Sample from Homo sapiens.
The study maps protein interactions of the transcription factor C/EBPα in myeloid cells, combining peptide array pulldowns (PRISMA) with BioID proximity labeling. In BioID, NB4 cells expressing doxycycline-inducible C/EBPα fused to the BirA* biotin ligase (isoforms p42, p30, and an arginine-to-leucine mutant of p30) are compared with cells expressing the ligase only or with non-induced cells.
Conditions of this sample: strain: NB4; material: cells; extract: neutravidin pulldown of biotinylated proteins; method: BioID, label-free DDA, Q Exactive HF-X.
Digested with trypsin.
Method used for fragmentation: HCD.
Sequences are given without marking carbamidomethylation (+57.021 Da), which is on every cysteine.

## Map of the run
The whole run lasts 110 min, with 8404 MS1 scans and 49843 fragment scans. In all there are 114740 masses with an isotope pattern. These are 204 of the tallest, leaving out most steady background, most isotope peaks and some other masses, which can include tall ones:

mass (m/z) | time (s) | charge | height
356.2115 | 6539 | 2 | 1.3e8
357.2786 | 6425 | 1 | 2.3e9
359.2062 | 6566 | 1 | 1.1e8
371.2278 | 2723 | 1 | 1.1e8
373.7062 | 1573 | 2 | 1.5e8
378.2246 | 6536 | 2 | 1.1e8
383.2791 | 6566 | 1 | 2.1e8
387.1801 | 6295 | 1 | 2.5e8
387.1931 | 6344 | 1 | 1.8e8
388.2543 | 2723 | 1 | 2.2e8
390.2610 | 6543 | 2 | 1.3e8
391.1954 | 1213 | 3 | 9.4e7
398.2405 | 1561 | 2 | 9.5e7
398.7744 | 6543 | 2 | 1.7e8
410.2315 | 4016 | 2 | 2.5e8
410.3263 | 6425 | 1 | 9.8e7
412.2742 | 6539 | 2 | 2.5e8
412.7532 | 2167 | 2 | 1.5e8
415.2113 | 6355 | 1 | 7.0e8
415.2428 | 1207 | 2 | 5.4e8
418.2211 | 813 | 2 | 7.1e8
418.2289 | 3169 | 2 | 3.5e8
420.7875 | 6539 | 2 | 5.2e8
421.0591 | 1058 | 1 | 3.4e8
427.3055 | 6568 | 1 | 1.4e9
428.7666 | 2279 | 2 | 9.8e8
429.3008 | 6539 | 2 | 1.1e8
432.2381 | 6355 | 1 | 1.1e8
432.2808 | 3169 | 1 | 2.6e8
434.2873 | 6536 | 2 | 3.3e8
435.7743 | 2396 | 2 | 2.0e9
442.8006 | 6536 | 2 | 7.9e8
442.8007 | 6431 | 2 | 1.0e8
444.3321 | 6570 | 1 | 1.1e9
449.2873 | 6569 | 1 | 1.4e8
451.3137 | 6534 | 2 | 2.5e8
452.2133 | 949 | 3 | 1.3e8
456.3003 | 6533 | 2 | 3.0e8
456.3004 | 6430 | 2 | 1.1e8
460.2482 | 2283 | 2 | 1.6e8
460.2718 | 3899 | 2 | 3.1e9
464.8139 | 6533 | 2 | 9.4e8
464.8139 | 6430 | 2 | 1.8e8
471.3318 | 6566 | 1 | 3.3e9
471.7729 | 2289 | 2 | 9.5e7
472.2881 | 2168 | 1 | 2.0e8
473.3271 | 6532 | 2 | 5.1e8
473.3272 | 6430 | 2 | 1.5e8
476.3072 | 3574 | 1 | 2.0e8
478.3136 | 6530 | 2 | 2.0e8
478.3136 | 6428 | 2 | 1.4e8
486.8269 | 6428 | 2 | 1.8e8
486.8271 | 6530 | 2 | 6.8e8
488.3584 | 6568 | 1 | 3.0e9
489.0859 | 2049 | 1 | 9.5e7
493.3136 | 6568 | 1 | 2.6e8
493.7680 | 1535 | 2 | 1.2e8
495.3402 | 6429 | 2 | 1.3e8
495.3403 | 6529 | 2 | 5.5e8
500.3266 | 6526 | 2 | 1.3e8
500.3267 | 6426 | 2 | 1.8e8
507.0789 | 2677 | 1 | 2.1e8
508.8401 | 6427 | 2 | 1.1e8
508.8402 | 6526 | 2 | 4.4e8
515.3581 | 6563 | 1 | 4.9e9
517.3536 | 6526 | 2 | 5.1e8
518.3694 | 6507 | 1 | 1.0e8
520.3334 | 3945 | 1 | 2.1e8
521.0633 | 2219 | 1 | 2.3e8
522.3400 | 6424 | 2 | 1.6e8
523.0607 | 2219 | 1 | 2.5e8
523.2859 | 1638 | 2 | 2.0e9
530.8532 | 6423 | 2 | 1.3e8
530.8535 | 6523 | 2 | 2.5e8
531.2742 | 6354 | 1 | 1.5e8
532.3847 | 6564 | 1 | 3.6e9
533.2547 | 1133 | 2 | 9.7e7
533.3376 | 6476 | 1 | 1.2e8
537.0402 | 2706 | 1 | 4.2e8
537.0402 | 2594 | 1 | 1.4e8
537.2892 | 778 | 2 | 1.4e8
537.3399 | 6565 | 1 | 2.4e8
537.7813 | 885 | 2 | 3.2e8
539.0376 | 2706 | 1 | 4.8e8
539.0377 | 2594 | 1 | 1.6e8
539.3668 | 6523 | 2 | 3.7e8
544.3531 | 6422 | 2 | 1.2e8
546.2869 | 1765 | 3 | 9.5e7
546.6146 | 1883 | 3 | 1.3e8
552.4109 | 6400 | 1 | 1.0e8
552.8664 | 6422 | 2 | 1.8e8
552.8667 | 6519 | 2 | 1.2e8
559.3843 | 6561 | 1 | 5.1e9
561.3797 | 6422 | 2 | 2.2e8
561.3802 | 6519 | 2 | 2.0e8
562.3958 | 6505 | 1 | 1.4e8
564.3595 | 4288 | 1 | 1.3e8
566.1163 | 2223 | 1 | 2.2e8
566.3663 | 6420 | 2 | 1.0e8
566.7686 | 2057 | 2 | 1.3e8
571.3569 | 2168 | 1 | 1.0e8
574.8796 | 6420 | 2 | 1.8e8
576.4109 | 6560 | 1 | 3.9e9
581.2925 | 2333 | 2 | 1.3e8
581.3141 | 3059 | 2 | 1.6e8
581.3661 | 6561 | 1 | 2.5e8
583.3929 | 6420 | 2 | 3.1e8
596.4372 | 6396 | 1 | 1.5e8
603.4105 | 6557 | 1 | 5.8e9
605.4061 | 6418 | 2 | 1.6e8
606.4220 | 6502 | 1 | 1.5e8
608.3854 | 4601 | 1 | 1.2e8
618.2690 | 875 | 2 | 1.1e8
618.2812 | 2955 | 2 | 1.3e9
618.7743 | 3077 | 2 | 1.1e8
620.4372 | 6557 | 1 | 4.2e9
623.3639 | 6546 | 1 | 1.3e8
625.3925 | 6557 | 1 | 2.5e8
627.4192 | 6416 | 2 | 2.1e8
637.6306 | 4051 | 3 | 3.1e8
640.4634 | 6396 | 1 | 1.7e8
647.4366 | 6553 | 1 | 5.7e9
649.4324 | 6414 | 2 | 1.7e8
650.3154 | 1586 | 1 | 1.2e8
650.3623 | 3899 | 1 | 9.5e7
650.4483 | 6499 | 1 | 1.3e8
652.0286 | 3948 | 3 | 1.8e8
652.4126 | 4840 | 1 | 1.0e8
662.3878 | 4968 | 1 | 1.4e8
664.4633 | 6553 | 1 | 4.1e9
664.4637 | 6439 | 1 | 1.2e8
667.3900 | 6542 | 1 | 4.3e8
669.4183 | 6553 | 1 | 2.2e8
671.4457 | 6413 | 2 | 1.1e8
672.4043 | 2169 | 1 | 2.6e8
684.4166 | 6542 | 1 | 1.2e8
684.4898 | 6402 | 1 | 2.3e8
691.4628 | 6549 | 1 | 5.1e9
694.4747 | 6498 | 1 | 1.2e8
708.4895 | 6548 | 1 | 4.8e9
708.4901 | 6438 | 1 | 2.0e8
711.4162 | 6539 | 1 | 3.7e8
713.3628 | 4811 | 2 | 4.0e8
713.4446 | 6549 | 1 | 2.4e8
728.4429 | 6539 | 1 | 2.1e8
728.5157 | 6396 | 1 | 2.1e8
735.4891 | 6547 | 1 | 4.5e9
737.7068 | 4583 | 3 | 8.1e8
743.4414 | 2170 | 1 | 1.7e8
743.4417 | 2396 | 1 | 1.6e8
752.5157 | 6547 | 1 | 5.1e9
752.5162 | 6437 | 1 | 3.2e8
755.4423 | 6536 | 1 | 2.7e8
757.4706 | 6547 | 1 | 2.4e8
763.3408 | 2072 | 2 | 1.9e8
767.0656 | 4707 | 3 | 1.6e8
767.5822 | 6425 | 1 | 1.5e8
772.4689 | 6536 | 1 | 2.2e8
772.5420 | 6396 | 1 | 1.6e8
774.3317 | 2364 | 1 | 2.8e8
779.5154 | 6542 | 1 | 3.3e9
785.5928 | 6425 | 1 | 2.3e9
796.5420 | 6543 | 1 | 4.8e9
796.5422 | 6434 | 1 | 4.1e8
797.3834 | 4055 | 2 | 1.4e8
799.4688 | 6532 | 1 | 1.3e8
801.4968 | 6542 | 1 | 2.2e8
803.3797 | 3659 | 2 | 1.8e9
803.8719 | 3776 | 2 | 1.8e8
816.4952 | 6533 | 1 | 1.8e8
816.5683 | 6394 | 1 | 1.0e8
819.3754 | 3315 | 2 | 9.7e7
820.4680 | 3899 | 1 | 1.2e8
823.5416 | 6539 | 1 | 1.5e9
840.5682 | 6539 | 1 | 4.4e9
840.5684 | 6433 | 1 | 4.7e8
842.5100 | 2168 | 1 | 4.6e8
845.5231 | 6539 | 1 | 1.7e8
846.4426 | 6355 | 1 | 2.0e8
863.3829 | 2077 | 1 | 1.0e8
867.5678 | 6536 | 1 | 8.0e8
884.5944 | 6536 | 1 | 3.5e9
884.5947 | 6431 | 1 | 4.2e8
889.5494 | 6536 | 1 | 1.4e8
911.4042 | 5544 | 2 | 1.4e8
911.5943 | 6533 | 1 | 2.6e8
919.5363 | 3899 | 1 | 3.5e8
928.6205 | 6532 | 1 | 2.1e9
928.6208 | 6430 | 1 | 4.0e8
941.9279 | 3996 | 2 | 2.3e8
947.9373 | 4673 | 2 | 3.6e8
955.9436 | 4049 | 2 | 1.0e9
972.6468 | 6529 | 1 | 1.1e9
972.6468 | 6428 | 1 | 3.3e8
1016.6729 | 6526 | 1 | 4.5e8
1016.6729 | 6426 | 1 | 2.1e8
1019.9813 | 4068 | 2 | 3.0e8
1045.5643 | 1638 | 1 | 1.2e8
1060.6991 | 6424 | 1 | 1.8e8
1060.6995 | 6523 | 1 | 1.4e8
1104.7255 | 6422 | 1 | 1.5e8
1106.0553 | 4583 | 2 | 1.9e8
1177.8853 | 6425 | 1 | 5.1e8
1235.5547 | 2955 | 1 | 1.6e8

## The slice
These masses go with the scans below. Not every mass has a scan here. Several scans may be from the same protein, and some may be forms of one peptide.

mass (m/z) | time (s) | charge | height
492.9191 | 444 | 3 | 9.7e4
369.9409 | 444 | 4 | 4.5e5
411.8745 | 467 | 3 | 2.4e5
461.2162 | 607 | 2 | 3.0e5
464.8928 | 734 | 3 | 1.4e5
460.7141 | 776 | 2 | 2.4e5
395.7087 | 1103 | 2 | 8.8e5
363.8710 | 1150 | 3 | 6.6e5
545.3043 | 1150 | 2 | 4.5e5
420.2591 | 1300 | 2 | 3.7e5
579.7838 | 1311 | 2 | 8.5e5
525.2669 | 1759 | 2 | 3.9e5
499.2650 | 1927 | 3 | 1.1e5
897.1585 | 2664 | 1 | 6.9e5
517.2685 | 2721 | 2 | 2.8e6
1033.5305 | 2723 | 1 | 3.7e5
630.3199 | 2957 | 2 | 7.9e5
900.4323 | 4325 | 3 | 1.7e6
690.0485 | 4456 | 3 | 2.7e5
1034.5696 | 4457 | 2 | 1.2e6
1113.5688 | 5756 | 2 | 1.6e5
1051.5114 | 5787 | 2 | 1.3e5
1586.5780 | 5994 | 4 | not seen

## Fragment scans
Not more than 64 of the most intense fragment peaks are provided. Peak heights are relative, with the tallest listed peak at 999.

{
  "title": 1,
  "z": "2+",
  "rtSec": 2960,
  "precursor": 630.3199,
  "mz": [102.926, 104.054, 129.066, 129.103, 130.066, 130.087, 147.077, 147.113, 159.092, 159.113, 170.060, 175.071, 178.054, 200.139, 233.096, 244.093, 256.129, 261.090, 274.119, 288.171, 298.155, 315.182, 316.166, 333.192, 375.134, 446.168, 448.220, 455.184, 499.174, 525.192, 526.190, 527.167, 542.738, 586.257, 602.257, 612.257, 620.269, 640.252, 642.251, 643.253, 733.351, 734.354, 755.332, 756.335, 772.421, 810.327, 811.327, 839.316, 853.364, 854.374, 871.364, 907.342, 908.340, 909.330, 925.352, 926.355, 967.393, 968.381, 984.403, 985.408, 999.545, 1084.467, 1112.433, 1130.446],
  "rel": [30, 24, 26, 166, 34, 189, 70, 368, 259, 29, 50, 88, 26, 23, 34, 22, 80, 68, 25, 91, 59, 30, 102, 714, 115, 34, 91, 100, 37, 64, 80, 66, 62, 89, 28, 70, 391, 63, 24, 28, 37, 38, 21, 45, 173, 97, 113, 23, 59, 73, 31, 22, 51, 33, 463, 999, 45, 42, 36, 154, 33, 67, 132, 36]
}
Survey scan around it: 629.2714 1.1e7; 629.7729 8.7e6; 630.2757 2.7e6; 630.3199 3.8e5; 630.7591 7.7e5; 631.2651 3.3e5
Fragment matches: 147.113 y1 +K, 772.421 y7, 999.545 y9 +NL, 261.090 b2 +ME, 375.134 b3 +N, 129.103 y1-H2O, 130.087 y1-NH3, 200.139 y2-H2O, 233.096 a2, 104.054 immonium M
Best hit: MENLPEINTAK
Confidence in the match: 0.90
Protein: Disks large-associated protein 5 (DLGAP5, Q15398)

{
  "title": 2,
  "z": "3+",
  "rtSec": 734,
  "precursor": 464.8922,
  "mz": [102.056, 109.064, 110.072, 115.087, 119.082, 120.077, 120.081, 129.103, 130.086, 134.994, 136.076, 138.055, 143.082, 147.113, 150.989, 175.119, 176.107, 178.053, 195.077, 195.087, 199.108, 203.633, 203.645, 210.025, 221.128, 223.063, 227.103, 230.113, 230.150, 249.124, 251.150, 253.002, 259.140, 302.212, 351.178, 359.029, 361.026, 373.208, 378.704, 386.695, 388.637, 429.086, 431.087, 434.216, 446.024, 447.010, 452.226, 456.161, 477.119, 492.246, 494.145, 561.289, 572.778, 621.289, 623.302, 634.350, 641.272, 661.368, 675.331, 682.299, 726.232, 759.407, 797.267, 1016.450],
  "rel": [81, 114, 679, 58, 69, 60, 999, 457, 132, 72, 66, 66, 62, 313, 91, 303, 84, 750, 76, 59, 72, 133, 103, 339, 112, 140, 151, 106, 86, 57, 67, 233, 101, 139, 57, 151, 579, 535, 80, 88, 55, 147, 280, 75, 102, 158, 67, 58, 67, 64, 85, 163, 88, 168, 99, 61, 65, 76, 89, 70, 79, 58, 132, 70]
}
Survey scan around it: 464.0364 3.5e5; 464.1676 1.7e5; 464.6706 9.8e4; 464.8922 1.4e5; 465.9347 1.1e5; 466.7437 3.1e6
Fragment matches: 147.113 y1 +K, 373.208 y3 +PE, 561.289 y5 +ST, 675.331 y6 +N, 386.695 y7++ +P, 1016.450 y9 +DE, 572.778 y10++ +K, 623.302 y11++ +T, 249.124 b2 +FT, 492.246 b4 +KD, 621.289 b5 +E, 129.103 y1-H2O, 130.086 y1-NH3, 221.128 a2, 102.056 immonium E, 120.081 immonium F
Best hit: FTKDEPNSTPEK
Confidence in the match: 0.99
Protein: Ribosomal L1 domain-containing protein 1 (RSL1D1, O76021)

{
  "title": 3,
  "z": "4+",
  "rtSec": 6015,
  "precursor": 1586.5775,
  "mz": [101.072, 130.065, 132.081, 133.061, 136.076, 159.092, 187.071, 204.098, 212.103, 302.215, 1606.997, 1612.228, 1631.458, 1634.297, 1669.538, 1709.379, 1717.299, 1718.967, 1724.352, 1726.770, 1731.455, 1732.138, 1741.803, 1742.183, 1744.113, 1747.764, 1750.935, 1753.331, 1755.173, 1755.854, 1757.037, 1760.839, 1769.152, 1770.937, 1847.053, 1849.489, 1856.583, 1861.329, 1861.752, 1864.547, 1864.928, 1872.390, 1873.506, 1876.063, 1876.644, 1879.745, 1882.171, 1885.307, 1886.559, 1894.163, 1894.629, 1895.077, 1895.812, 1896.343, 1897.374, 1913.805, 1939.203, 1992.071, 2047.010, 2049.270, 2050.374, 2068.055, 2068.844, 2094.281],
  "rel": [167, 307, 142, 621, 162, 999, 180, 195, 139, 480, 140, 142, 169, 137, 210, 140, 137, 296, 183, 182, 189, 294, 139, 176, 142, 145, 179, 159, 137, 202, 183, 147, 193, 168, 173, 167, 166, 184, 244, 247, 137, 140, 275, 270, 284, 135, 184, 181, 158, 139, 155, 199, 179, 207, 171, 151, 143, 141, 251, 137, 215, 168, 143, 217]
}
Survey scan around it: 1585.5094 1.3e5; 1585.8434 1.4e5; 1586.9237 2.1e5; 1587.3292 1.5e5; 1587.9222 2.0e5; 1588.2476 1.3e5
Fragment matches: no assignments
Best hit: not identified

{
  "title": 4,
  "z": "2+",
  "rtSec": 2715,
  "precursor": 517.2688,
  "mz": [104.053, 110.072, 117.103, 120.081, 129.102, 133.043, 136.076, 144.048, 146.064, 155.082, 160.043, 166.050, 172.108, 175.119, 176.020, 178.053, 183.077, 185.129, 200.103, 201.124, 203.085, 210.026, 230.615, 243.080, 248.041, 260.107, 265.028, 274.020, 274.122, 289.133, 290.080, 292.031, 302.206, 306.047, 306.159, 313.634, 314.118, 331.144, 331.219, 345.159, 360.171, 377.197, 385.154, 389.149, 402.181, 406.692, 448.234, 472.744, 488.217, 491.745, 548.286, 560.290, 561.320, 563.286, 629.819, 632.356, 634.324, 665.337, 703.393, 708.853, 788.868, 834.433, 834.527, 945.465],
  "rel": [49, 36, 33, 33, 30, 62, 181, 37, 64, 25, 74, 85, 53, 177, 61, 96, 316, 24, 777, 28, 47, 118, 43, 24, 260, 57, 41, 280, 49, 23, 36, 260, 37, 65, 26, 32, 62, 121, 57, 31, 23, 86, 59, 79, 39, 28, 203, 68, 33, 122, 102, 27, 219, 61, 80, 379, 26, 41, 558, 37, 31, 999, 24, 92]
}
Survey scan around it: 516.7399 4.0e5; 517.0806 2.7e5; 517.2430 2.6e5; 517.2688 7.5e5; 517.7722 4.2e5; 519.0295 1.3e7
Fragment matches: 175.119 y1 +R, 306.159 y2 +M, 377.197 y3 +A, 448.234 y4 +A, 561.320 y5 +L, 632.356 y6 +A, 703.393 y7 +A, 834.433 y8 +M, 200.103 b2 +AQ, 331.144 b3 +M, 402.181 b4 +A, 289.133 y2-NH3, 360.171 y3-NH3, 945.465 y9-NH3, 183.077 b2-NH3, 314.118 b3-NH3, 385.154 b4-NH3, 172.108 a2, 185.129 internal AL, 203.085 internal MA, 260.107 internal QM, 274.122 internal MAA, 104.053 immonium M
Best hit: AQMAALAAMR
Confidence in the match: 0.99
Protein: AT-rich interactive domain-containing protein 3A (ARID3A, Q99856)

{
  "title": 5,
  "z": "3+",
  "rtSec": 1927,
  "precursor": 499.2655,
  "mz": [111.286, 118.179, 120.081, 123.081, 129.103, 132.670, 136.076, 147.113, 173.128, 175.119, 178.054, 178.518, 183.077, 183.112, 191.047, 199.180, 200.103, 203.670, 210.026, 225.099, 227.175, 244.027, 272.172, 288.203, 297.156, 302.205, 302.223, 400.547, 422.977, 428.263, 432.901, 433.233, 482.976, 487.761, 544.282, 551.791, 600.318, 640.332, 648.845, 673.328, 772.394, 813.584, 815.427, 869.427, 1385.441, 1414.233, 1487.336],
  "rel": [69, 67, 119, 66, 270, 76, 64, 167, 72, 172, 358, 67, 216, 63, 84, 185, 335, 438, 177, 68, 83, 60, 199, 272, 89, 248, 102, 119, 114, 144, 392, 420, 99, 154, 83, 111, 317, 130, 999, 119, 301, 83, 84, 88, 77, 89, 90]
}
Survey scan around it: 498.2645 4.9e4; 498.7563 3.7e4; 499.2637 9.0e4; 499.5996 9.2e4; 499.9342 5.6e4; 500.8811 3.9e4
Fragment matches: 175.119 y1 +R, 272.172 y2 +P, 428.263 y4 +GV, 487.761 y9++, 551.791 y10++ +Q, 400.547 y11+++ +P, 648.845 y12++ +P, 432.901 y12+++, 200.103 b2 +AQ, 297.156 b3 +P, 640.332 y12-NH3++, 183.077 b2-NH3, 120.081 immonium F, 433.233 y12+++ isotope
Best hit: AQPPQAFRGDGVPR
Confidence in the match: 0.99
Protein: AT-rich interactive domain-containing protein 3A (ARID3A, Q99856)

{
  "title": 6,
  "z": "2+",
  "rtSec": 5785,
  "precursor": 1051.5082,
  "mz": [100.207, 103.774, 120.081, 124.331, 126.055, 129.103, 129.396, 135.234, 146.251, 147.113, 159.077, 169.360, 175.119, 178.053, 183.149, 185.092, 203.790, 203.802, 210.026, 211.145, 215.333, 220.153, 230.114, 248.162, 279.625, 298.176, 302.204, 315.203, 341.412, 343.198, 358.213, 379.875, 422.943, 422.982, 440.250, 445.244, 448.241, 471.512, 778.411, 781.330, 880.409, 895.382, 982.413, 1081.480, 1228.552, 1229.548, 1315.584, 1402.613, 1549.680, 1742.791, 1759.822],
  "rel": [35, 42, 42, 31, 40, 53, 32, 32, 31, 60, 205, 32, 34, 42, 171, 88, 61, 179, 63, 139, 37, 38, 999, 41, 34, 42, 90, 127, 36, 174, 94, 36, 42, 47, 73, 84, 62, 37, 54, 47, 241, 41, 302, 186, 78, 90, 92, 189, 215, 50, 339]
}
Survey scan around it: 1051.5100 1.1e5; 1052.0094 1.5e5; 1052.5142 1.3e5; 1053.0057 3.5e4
Fragment matches: 147.113 y1 +K, 248.162 y2 +T, 448.241 y4 +EA, 781.330 y6 +W[Dioxidation]D, 895.382 y7 +N, 982.413 y8 +S, 1081.480 y9 +V, 1228.552 y10 +F, 1315.584 y11 +S, 1402.613 y12 +S, 1549.680 y13 +F, 1759.822 y15 +PI, 880.409 y15++, 159.077 b2 +SA, 230.114 b3 +A, 343.198 b4 +L, 440.250 b5 +P, 129.103 y1-H2O, 1742.791 y15-NH3, 315.203 a4, 183.149 internal LP-CO, 211.145 internal LP, 358.213 internal PIF, 445.244 internal PIFS, 120.081 immonium F, 1229.548 y10 isotope
Best hit: SAALPIFSSFVSNW[Dioxidation]DEATK
Confidence in the match: 0.85
Protein: Ribosomal L1 domain-containing protein 1 (RSL1D1, O76021)

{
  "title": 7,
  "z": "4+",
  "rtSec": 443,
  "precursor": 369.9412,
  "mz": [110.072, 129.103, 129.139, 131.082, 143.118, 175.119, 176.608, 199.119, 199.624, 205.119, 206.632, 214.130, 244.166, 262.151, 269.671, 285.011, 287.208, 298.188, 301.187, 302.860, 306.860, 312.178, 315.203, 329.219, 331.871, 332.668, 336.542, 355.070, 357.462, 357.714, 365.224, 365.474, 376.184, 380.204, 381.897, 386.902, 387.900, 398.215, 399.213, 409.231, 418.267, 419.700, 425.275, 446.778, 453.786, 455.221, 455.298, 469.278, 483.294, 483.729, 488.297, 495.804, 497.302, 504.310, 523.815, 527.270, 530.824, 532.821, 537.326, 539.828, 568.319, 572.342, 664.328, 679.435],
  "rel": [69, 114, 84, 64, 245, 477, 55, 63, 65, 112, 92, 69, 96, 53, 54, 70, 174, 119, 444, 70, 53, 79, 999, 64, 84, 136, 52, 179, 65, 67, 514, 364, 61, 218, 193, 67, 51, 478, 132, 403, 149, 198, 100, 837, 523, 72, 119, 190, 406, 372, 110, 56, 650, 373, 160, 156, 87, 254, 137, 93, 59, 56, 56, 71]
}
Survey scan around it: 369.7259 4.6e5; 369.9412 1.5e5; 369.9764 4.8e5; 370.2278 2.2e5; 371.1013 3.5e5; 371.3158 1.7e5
Fragment matches: 175.119 y1 +R, 262.151 y2 +S, 399.213 y3 +H, 527.270 y4 +Q, 664.328 y5 +H, 332.668 y5++, 376.184 y6++ +S, 419.700 y7++ +S, 455.221 y8++ +A, 483.729 y9++ +G, 214.130 b2 +RG, 398.215 b4 +PS, 568.319 b6 +LG, 380.204 b4-H2O, 110.072 immonium H
Best hit: RGPSLGASSHQHSR
Confidence in the match: 0.99
Protein: Histone H3-like centromeric protein A (CENPA, P49450)

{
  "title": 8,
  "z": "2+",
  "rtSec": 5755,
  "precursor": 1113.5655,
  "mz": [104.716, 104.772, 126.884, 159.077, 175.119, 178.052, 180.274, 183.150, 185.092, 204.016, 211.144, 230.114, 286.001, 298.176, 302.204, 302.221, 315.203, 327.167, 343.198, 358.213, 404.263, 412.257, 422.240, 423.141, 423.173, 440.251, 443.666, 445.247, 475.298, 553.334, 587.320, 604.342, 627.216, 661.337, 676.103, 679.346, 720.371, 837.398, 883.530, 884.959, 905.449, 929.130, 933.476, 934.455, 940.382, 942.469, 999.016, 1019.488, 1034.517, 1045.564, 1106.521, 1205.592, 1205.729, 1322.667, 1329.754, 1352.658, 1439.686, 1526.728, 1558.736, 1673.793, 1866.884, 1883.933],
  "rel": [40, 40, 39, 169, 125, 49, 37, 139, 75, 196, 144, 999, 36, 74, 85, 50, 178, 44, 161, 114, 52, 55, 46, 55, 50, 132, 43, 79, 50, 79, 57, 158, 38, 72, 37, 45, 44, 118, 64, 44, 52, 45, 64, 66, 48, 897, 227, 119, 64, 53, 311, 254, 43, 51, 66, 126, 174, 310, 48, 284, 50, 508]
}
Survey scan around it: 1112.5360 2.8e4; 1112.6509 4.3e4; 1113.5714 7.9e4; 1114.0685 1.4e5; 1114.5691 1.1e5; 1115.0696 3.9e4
Compared with scan 6, this peptide measures about 124.11 Da heavier. Recurring here: that scan's b2, b3, b4 and b5. Moved by the same mass: that scan's y6 to 905.449 (y7 here), y7 to 1019.488 (y8 here), y8 to 1106.521 (y9 here), y9 to 1205.592 (y10 here), y10 to 1352.658 (y11 here).
Fragment matches: 175.119 y1 +R, 404.263 y3 +TK, 475.298 y4 +A, 604.342 y5 +E, 905.449 y7 +WD, 1019.488 y8 +N, 1106.521 y9 +S, 1205.592 y10 +V, 1352.658 y11 +F, 1439.686 y12 +S, 1526.728 y13 +S, 1673.793 y14 +F, 837.398 y14++, 1883.933 y16 +PI, 942.469 y16++, 999.016 y17++ +L, 159.077 b2 +SA, 230.114 b3 +A, 343.198 b4 +L, 440.251 b5 +P, 553.334 b6 +I, 587.320 y5-NH3, 422.240 b5-H2O, 315.203 a4, 412.257 a5, 183.150 internal LP-CO, 211.144 internal LP, 358.213 internal PIF, 445.247 internal PIFS, 679.346 internal PIFSSF
Best hit: SAALPIFSSFVSNWDEATKR
Confidence in the match: 0.99
Protein: Ribosomal L1 domain-containing protein 1 (RSL1D1, O76021)

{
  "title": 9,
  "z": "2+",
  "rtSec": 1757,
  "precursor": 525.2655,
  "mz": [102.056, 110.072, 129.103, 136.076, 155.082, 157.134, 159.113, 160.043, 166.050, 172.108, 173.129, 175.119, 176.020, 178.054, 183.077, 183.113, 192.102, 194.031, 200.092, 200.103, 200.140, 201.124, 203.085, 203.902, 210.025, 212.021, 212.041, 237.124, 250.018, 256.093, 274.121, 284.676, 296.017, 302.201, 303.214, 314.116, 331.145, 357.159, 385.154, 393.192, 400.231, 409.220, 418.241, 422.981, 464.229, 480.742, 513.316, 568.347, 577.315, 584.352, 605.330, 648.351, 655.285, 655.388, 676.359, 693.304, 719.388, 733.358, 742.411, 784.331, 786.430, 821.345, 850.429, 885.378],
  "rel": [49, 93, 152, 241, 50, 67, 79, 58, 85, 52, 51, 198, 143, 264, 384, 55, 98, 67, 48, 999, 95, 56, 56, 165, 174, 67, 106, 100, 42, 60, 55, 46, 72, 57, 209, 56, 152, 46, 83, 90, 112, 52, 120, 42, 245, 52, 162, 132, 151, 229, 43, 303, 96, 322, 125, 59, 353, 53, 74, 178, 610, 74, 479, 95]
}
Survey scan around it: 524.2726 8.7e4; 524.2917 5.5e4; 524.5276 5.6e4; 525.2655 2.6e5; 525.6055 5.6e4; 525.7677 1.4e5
Relative to scan 4, the neutral mass is about 15.99 Da heavier. The peaks in common include scan 4's b2, b3 and y1. Shifted by that mass: scan 4's y3 to 393.192, y4 to 464.229, y5 to 577.315, y6 to 648.351, y7 to 719.388.
Fragment matches: 175.119 y1 +R, 393.192 y3 +AM[Oxidation], 464.229 y4 +A, 577.315 y5 +L, 648.351 y6 +A, 719.388 y7 +A, 850.429 y8 +M, 200.103 b2 +AQ, 331.145 b3 +M, 400.231 y4-CH4SO, 513.316 y5-CH4SO, 584.352 y6-CH4SO, 655.388 y7-CH4SO, 786.430 y8-CH4SO, 183.077 b2-NH3, 314.116 b3-NH3, 385.154 b4-NH3, 172.108 a2, 274.121 internal MAA
Best hit: AQMAALAAM[Oxidation]R
Confidence in the match: 0.99
Protein: AT-rich interactive domain-containing protein 3A (ARID3A, Q99856)
Probably mixed in: YTEMDYAR, charge 2, m/z 524.72; its peaks: 409.220 y3, 655.285 y5, 784.331 y6, 885.378 y7

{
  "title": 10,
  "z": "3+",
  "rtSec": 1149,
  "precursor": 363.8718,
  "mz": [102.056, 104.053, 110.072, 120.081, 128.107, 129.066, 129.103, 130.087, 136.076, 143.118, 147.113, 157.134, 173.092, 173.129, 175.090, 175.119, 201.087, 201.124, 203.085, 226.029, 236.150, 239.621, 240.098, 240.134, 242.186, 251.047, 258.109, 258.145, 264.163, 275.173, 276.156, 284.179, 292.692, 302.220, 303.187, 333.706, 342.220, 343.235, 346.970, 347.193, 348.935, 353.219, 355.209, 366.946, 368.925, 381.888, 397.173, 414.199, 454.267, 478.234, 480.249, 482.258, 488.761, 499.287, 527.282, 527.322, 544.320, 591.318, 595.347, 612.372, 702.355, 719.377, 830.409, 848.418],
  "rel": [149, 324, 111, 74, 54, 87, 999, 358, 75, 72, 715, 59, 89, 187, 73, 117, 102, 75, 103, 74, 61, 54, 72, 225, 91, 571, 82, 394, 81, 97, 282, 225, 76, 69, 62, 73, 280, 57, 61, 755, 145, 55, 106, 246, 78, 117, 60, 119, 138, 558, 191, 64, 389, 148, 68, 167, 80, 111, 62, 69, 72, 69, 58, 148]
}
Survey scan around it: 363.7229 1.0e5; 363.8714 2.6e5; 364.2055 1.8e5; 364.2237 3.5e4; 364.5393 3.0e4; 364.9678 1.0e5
Fragment matches: 147.113 y1 +K, 276.156 y2 +E, 347.193 y3 +A, 478.234 y4 +M, 239.621 y4++, 591.318 y5 +L, 719.377 y6 +Q, 848.418 y7 +E, 488.761 y8++ +K, 242.186 b2 +IK, 499.287 b4 +EQ, 612.372 b5 +L, 129.103 y1-H2O, 130.087 y1-NH3, 258.145 y2-H2O, 702.355 y6-NH3, 830.409 y7-H2O, 480.249 y8-NH3++, 353.219 b3-H2O, 482.258 b4-NH3, 595.347 b5-NH3, 343.235 a3, 173.092 internal AE-CO, 175.090 internal MA-CO, 201.087 internal AE, 203.085 internal MA, 240.098 internal EQ-H2O, 258.109 internal EQ, 102.056 immonium E, 104.053 immonium M
Best hit: IKEQLMAEK
Confidence in the match: 0.99
Protein: Zinc finger protein 362 (ZNF362, Q5T0B9)

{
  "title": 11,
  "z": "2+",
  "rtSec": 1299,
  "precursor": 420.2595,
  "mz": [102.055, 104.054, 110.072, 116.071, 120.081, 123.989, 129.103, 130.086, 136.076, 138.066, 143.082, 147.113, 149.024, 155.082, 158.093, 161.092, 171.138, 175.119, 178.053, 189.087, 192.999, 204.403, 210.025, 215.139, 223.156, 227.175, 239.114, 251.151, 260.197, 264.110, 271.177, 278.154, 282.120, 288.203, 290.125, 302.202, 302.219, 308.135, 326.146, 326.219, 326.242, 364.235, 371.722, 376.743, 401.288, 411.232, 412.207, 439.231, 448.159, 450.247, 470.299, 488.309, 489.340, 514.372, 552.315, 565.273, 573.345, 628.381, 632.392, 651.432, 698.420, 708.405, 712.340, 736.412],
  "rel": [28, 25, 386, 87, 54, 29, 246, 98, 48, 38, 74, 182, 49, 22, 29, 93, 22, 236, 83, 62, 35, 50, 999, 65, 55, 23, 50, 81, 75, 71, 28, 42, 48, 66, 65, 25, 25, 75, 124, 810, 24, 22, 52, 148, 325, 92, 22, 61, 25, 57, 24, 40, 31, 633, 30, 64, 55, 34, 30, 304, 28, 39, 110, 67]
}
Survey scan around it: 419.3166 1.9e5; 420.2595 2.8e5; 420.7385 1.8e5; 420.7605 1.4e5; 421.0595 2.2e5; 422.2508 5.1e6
Fragment matches: 175.119 y1 +R, 288.203 y2 +I, 401.288 y3 +L, 514.372 y4 +L, 651.432 y5 +H, 326.219 y5++, 376.743 y6++ +T, 189.087 b2 +ST, 326.146 b3 +H, 439.231 b4 +L, 552.315 b5 +L, 158.093 y1-NH3, 271.177 y2-NH3, 308.135 b3-H2O, 161.092 a2, 223.156 internal HL-CO, 227.175 internal LL, 239.114 internal TH, 251.151 internal HL, 364.235 internal HLL, 110.072 immonium H
Best hit: STHLLIR
Confidence in the match: 0.99
Protein: Histone H3-like centromeric protein A (CENPA, P49450)

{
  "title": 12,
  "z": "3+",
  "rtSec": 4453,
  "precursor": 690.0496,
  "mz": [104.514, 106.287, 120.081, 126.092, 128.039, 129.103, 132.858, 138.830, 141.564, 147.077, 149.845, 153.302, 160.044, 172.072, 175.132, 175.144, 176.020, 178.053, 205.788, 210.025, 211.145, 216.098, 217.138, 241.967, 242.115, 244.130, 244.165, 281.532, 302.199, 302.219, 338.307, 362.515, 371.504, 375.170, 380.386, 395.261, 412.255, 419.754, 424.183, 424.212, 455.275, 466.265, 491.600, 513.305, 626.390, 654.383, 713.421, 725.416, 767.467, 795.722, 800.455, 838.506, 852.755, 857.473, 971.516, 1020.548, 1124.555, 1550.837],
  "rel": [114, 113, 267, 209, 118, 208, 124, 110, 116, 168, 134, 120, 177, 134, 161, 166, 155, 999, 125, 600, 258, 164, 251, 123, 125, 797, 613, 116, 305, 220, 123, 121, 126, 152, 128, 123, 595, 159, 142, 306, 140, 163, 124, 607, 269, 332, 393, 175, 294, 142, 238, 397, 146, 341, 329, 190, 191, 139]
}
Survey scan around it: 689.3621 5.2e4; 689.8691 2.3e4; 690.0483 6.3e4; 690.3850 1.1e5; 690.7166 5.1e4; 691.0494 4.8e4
Fragment matches: 244.165 y2 +PK, 412.255 y4 +PA, 513.305 y5 +T, 626.390 y6 +I, 713.421 y7 +S, 800.455 y8 +S, 857.473 y9 +G, 971.516 y10 +N, 211.145 b2 +LP, 654.383 b7, 767.467 b8 +L, 838.506 b9 +A, 129.103 y1-H2O, 466.265 b5-H2O
Best hit: LPVSSLGLAASTNGSSITPAPK
Confidence in the match: 0.99
Protein: AT-rich interactive domain-containing protein 3A (ARID3A, Q99856)

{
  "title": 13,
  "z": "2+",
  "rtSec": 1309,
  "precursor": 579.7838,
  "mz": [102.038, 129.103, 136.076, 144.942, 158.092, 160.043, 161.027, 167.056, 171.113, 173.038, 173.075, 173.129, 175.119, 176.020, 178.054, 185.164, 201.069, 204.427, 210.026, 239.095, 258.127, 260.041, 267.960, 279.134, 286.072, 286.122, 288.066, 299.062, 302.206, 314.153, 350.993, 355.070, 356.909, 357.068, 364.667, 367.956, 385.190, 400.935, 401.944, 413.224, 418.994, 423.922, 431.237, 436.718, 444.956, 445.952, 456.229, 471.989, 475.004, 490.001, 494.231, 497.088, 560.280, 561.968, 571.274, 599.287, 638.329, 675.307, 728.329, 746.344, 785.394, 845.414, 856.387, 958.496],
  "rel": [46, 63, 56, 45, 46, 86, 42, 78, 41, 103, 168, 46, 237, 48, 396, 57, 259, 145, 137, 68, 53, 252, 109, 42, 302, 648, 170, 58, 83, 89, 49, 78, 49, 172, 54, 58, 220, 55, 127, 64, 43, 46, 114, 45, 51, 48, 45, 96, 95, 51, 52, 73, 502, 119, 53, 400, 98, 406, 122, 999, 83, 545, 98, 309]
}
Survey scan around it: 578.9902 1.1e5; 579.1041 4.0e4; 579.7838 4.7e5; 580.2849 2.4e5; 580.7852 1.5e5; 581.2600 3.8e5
Fragment matches: no assignments
Best hit: no reliable match

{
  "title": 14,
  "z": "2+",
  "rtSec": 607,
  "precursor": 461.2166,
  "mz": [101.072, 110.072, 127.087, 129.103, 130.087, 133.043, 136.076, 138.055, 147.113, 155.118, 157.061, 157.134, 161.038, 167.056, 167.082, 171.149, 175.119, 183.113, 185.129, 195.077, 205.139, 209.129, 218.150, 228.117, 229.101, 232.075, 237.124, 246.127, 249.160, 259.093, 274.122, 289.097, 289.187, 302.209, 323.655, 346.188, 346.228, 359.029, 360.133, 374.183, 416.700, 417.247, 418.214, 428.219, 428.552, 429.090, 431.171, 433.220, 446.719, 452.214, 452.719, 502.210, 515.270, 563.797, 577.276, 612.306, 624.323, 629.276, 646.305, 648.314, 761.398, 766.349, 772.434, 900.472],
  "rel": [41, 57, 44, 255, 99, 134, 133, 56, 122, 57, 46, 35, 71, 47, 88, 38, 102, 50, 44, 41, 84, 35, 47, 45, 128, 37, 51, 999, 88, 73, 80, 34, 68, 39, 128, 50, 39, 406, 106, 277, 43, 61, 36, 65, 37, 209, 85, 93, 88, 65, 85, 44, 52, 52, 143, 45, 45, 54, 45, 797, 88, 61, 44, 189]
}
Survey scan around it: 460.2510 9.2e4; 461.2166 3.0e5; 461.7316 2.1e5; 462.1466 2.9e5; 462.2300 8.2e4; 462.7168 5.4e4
Fragment matches: 147.113 y1 +K, 218.150 y2 +A, 289.187 y3 +A, 417.247 y4 +Q, 209.129 y4++, 577.276 y5 +C, 648.314 y6 +A, 761.398 y7 +I, 274.122 b2 +CI, 129.103 y1-H2O, 130.087 y1-NH3, 133.043 a1, 246.127 a2, 452.214 prec-H2O++, 360.133 internal ACQ, 431.171 internal ACQA, 101.072 immonium Q
Best hit: CIACQAAK
Confidence in the match: 0.99
Protein: Nuclear pore complex protein Nup153 (NUP153, P49790)

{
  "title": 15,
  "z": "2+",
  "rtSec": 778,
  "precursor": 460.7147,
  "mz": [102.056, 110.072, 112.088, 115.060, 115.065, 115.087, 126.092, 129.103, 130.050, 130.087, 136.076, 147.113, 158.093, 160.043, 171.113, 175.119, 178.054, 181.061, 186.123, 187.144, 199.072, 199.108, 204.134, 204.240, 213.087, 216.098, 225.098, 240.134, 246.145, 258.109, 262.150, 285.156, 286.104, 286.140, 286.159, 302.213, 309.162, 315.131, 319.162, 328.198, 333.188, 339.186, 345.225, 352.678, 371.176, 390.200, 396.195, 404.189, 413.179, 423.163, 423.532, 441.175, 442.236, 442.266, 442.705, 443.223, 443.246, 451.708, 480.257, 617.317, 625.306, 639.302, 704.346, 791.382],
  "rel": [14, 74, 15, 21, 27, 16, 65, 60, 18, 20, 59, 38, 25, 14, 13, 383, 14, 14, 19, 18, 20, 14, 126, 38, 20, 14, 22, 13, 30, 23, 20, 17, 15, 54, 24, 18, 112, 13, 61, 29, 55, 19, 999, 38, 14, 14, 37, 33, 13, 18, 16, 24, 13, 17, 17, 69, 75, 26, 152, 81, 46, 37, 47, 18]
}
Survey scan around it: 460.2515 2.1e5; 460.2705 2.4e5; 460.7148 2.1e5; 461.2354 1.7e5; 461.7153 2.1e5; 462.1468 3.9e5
Fragment matches: 175.119 y1 +R, 262.150 y2 +S, 333.188 y3 +A, 480.257 y4 +F, 617.317 y5 +H, 309.162 y5++, 704.346 y6 +S, 352.678 y6++, 791.382 y7 +S, 396.195 y7++, 130.050 b1 +[Acetyl]-S, 441.175 b4 +SSH, 158.093 y1-NH3, 199.072 b2-H2O, 286.104 b3-H2O, 423.163 b4-H2O, 102.056 a1, 413.179 a4, 451.708 prec-H2O++, 110.072 immonium H, 112.088 immonium R-NH3
Best hit: [Acetyl]-SSSHFASR
Confidence in the match: 0.99
Protein: Disks large-associated protein 5 (DLGAP5, Q15398)

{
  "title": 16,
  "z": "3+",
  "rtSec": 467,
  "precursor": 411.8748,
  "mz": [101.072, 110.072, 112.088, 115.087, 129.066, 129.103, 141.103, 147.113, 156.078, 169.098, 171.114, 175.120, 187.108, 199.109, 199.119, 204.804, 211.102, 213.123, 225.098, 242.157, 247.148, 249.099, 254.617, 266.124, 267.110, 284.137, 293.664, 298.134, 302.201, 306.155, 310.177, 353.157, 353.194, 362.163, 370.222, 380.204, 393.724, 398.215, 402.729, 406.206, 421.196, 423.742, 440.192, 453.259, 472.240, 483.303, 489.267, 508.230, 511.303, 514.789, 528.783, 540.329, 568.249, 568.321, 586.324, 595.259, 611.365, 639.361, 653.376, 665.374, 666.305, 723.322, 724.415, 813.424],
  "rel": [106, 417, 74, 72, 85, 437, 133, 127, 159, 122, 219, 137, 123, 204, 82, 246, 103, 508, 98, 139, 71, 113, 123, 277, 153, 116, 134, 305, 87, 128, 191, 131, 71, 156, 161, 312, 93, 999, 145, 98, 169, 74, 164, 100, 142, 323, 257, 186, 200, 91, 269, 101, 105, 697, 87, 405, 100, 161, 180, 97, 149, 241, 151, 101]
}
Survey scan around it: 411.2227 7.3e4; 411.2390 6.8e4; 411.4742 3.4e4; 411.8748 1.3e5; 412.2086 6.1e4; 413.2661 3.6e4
Relative to scan 7, this peptide measures about 243.13 Da lighter. The peaks in common include that scan's b4 and b6. Moved by the same mass, divided by the ion's charge: scan 7's y3 to 156.078 (y1 here), y4 to 284.137 (y2 here), y5 to 421.196 (y3 here), y5++ to 211.102 (y3++ here), y6++ to 254.617 (y4++ here).
Fragment matches: 156.078 y1 +H, 284.137 y2 +Q, 421.196 y3 +H, 211.102 y3++, 508.230 y4 +S, 254.617 y4++, 595.259 y5 +S, 298.134 y5++, 666.305 y6 +A, 723.322 y7 +G, 362.163 y7++, 398.215 b4, 511.303 b5 +L, 568.321 b6 +G, 639.361 b7 +A, 813.424 b9 +SS, 266.124 y2-H2O, 267.110 y2-NH3, 353.157 y7-H2O++, 380.204 b4-H2O, 247.148 b5-H2O++, 370.222 a4, 483.303 a5, 540.329 a6, 611.365 a7, 406.206 prec-NH3+++, 129.066 internal GA, 171.114 internal LG, 225.098 internal SH, 440.192 internal SSHQ, 101.072 immonium Q, 110.072 immonium H, 112.088 immonium R-NH3
Best hit: RGPSLGASSHQH
Confidence in the match: 0.99
Protein: Histone H3-like centromeric protein A (CENPA, P49450)

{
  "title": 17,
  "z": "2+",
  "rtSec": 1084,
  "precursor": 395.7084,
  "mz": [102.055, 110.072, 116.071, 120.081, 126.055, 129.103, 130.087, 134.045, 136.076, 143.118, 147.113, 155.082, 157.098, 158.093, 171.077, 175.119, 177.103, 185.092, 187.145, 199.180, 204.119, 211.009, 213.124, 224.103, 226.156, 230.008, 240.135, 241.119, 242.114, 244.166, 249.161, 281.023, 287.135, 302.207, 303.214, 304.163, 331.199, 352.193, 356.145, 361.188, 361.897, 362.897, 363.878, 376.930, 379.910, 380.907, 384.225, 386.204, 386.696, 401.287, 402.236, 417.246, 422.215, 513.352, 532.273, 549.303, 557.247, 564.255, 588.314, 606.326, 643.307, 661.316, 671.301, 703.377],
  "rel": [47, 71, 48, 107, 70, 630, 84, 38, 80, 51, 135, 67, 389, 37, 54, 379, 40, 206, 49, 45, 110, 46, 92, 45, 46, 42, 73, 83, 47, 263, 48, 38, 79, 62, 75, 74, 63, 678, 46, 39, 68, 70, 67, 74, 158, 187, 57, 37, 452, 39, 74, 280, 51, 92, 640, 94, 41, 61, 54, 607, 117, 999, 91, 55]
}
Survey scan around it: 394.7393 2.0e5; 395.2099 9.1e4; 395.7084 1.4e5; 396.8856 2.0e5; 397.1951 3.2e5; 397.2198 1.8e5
Fragment matches: 147.113 y1 +K, 244.166 y2 +P, 331.199 y3 +S, 402.236 y4 +A, 549.303 y5 +F, 606.326 y6 +G, 703.377 y7 +P, 352.193 y7++, 185.092 b2 +SP, 242.114 b3 +G, 129.103 y1-H2O, 130.087 y1-NH3, 226.156 y2-H2O, 384.225 y4-H2O, 532.273 y5-NH3, 588.314 y6-H2O, 224.103 b3-H2O, 157.098 a2, 155.082 internal PG, 120.081 immonium F
Best hit: SPGFASPK
Confidence in the match: 0.99
Protein: Nuclear pore complex protein Nup153 (NUP153, P49790)

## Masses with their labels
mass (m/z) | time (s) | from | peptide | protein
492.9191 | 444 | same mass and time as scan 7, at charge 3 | RGPSLGASSHQHSR | CENPA
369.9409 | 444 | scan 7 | RGPSLGASSHQHSR | CENPA
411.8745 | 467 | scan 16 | RGPSLGASSHQH | CENPA
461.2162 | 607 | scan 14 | CIACQAAK | NUP153
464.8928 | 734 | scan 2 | FTKDEPNSTPEK | RSL1D1
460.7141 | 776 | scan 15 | [Acetyl]-SSSHFASR | DLGAP5
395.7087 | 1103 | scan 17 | SPGFASPK | NUP153
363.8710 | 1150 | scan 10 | IKEQLMAEK | ZNF362
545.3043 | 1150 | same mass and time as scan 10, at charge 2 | IKEQLMAEK | ZNF362
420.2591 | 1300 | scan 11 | STHLLIR | CENPA
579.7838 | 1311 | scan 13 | unknown | -
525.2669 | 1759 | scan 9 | AQMAALAAM[Oxidation]R | ARID3A
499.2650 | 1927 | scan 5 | AQPPQAFRGDGVPR | ARID3A
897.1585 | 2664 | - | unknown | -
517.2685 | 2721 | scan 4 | AQMAALAAMR | ARID3A
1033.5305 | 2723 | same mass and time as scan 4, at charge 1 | AQMAALAAMR | ARID3A
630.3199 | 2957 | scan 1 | MENLPEINTAK | DLGAP5
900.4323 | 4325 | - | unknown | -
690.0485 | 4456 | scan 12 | LPVSSLGLAASTNGSSITPAPK | ARID3A
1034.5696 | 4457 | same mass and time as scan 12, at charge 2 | LPVSSLGLAASTNGSSITPAPK | ARID3A
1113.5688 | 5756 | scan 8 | SAALPIFSSFVSNWDEATKR | RSL1D1
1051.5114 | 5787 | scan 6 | SAALPIFSSFVSNW[Dioxidation]DEATK | RSL1D1
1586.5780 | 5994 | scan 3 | unknown | -

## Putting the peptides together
- Scans 1 and 15: 2 peptides of Disks large-associated protein 5 (DLGAP5, Q15398). These scans cover residues 2-9 and 290-300 of its 846 residues.
- Scans 2, 6 and 8: 3 peptides of Ribosomal L1 domain-containing protein 1 (RSL1D1, O76021). These scans cover residues 98-109 and 258-277 of its 490 residues.
- Scans 4, 5, 9 and 12: 3 peptides of AT-rich interactive domain-containing protein 3A (ARID3A, Q99856). These scans cover residues 57-66, 177-190 and 375-396 of its 593 residues.
- Scans 7, 11 and 16: 3 peptides of Histone H3-like centromeric protein A (CENPA, P49450). These scans cover residues 29-42 and 57-63 of its 140 residues.
- Scans 14 and 17: 2 peptides of Nuclear pore complex protein Nup153 (NUP153, P49790). These scans cover residues 614-621 and 678-685 of its 1475 residues.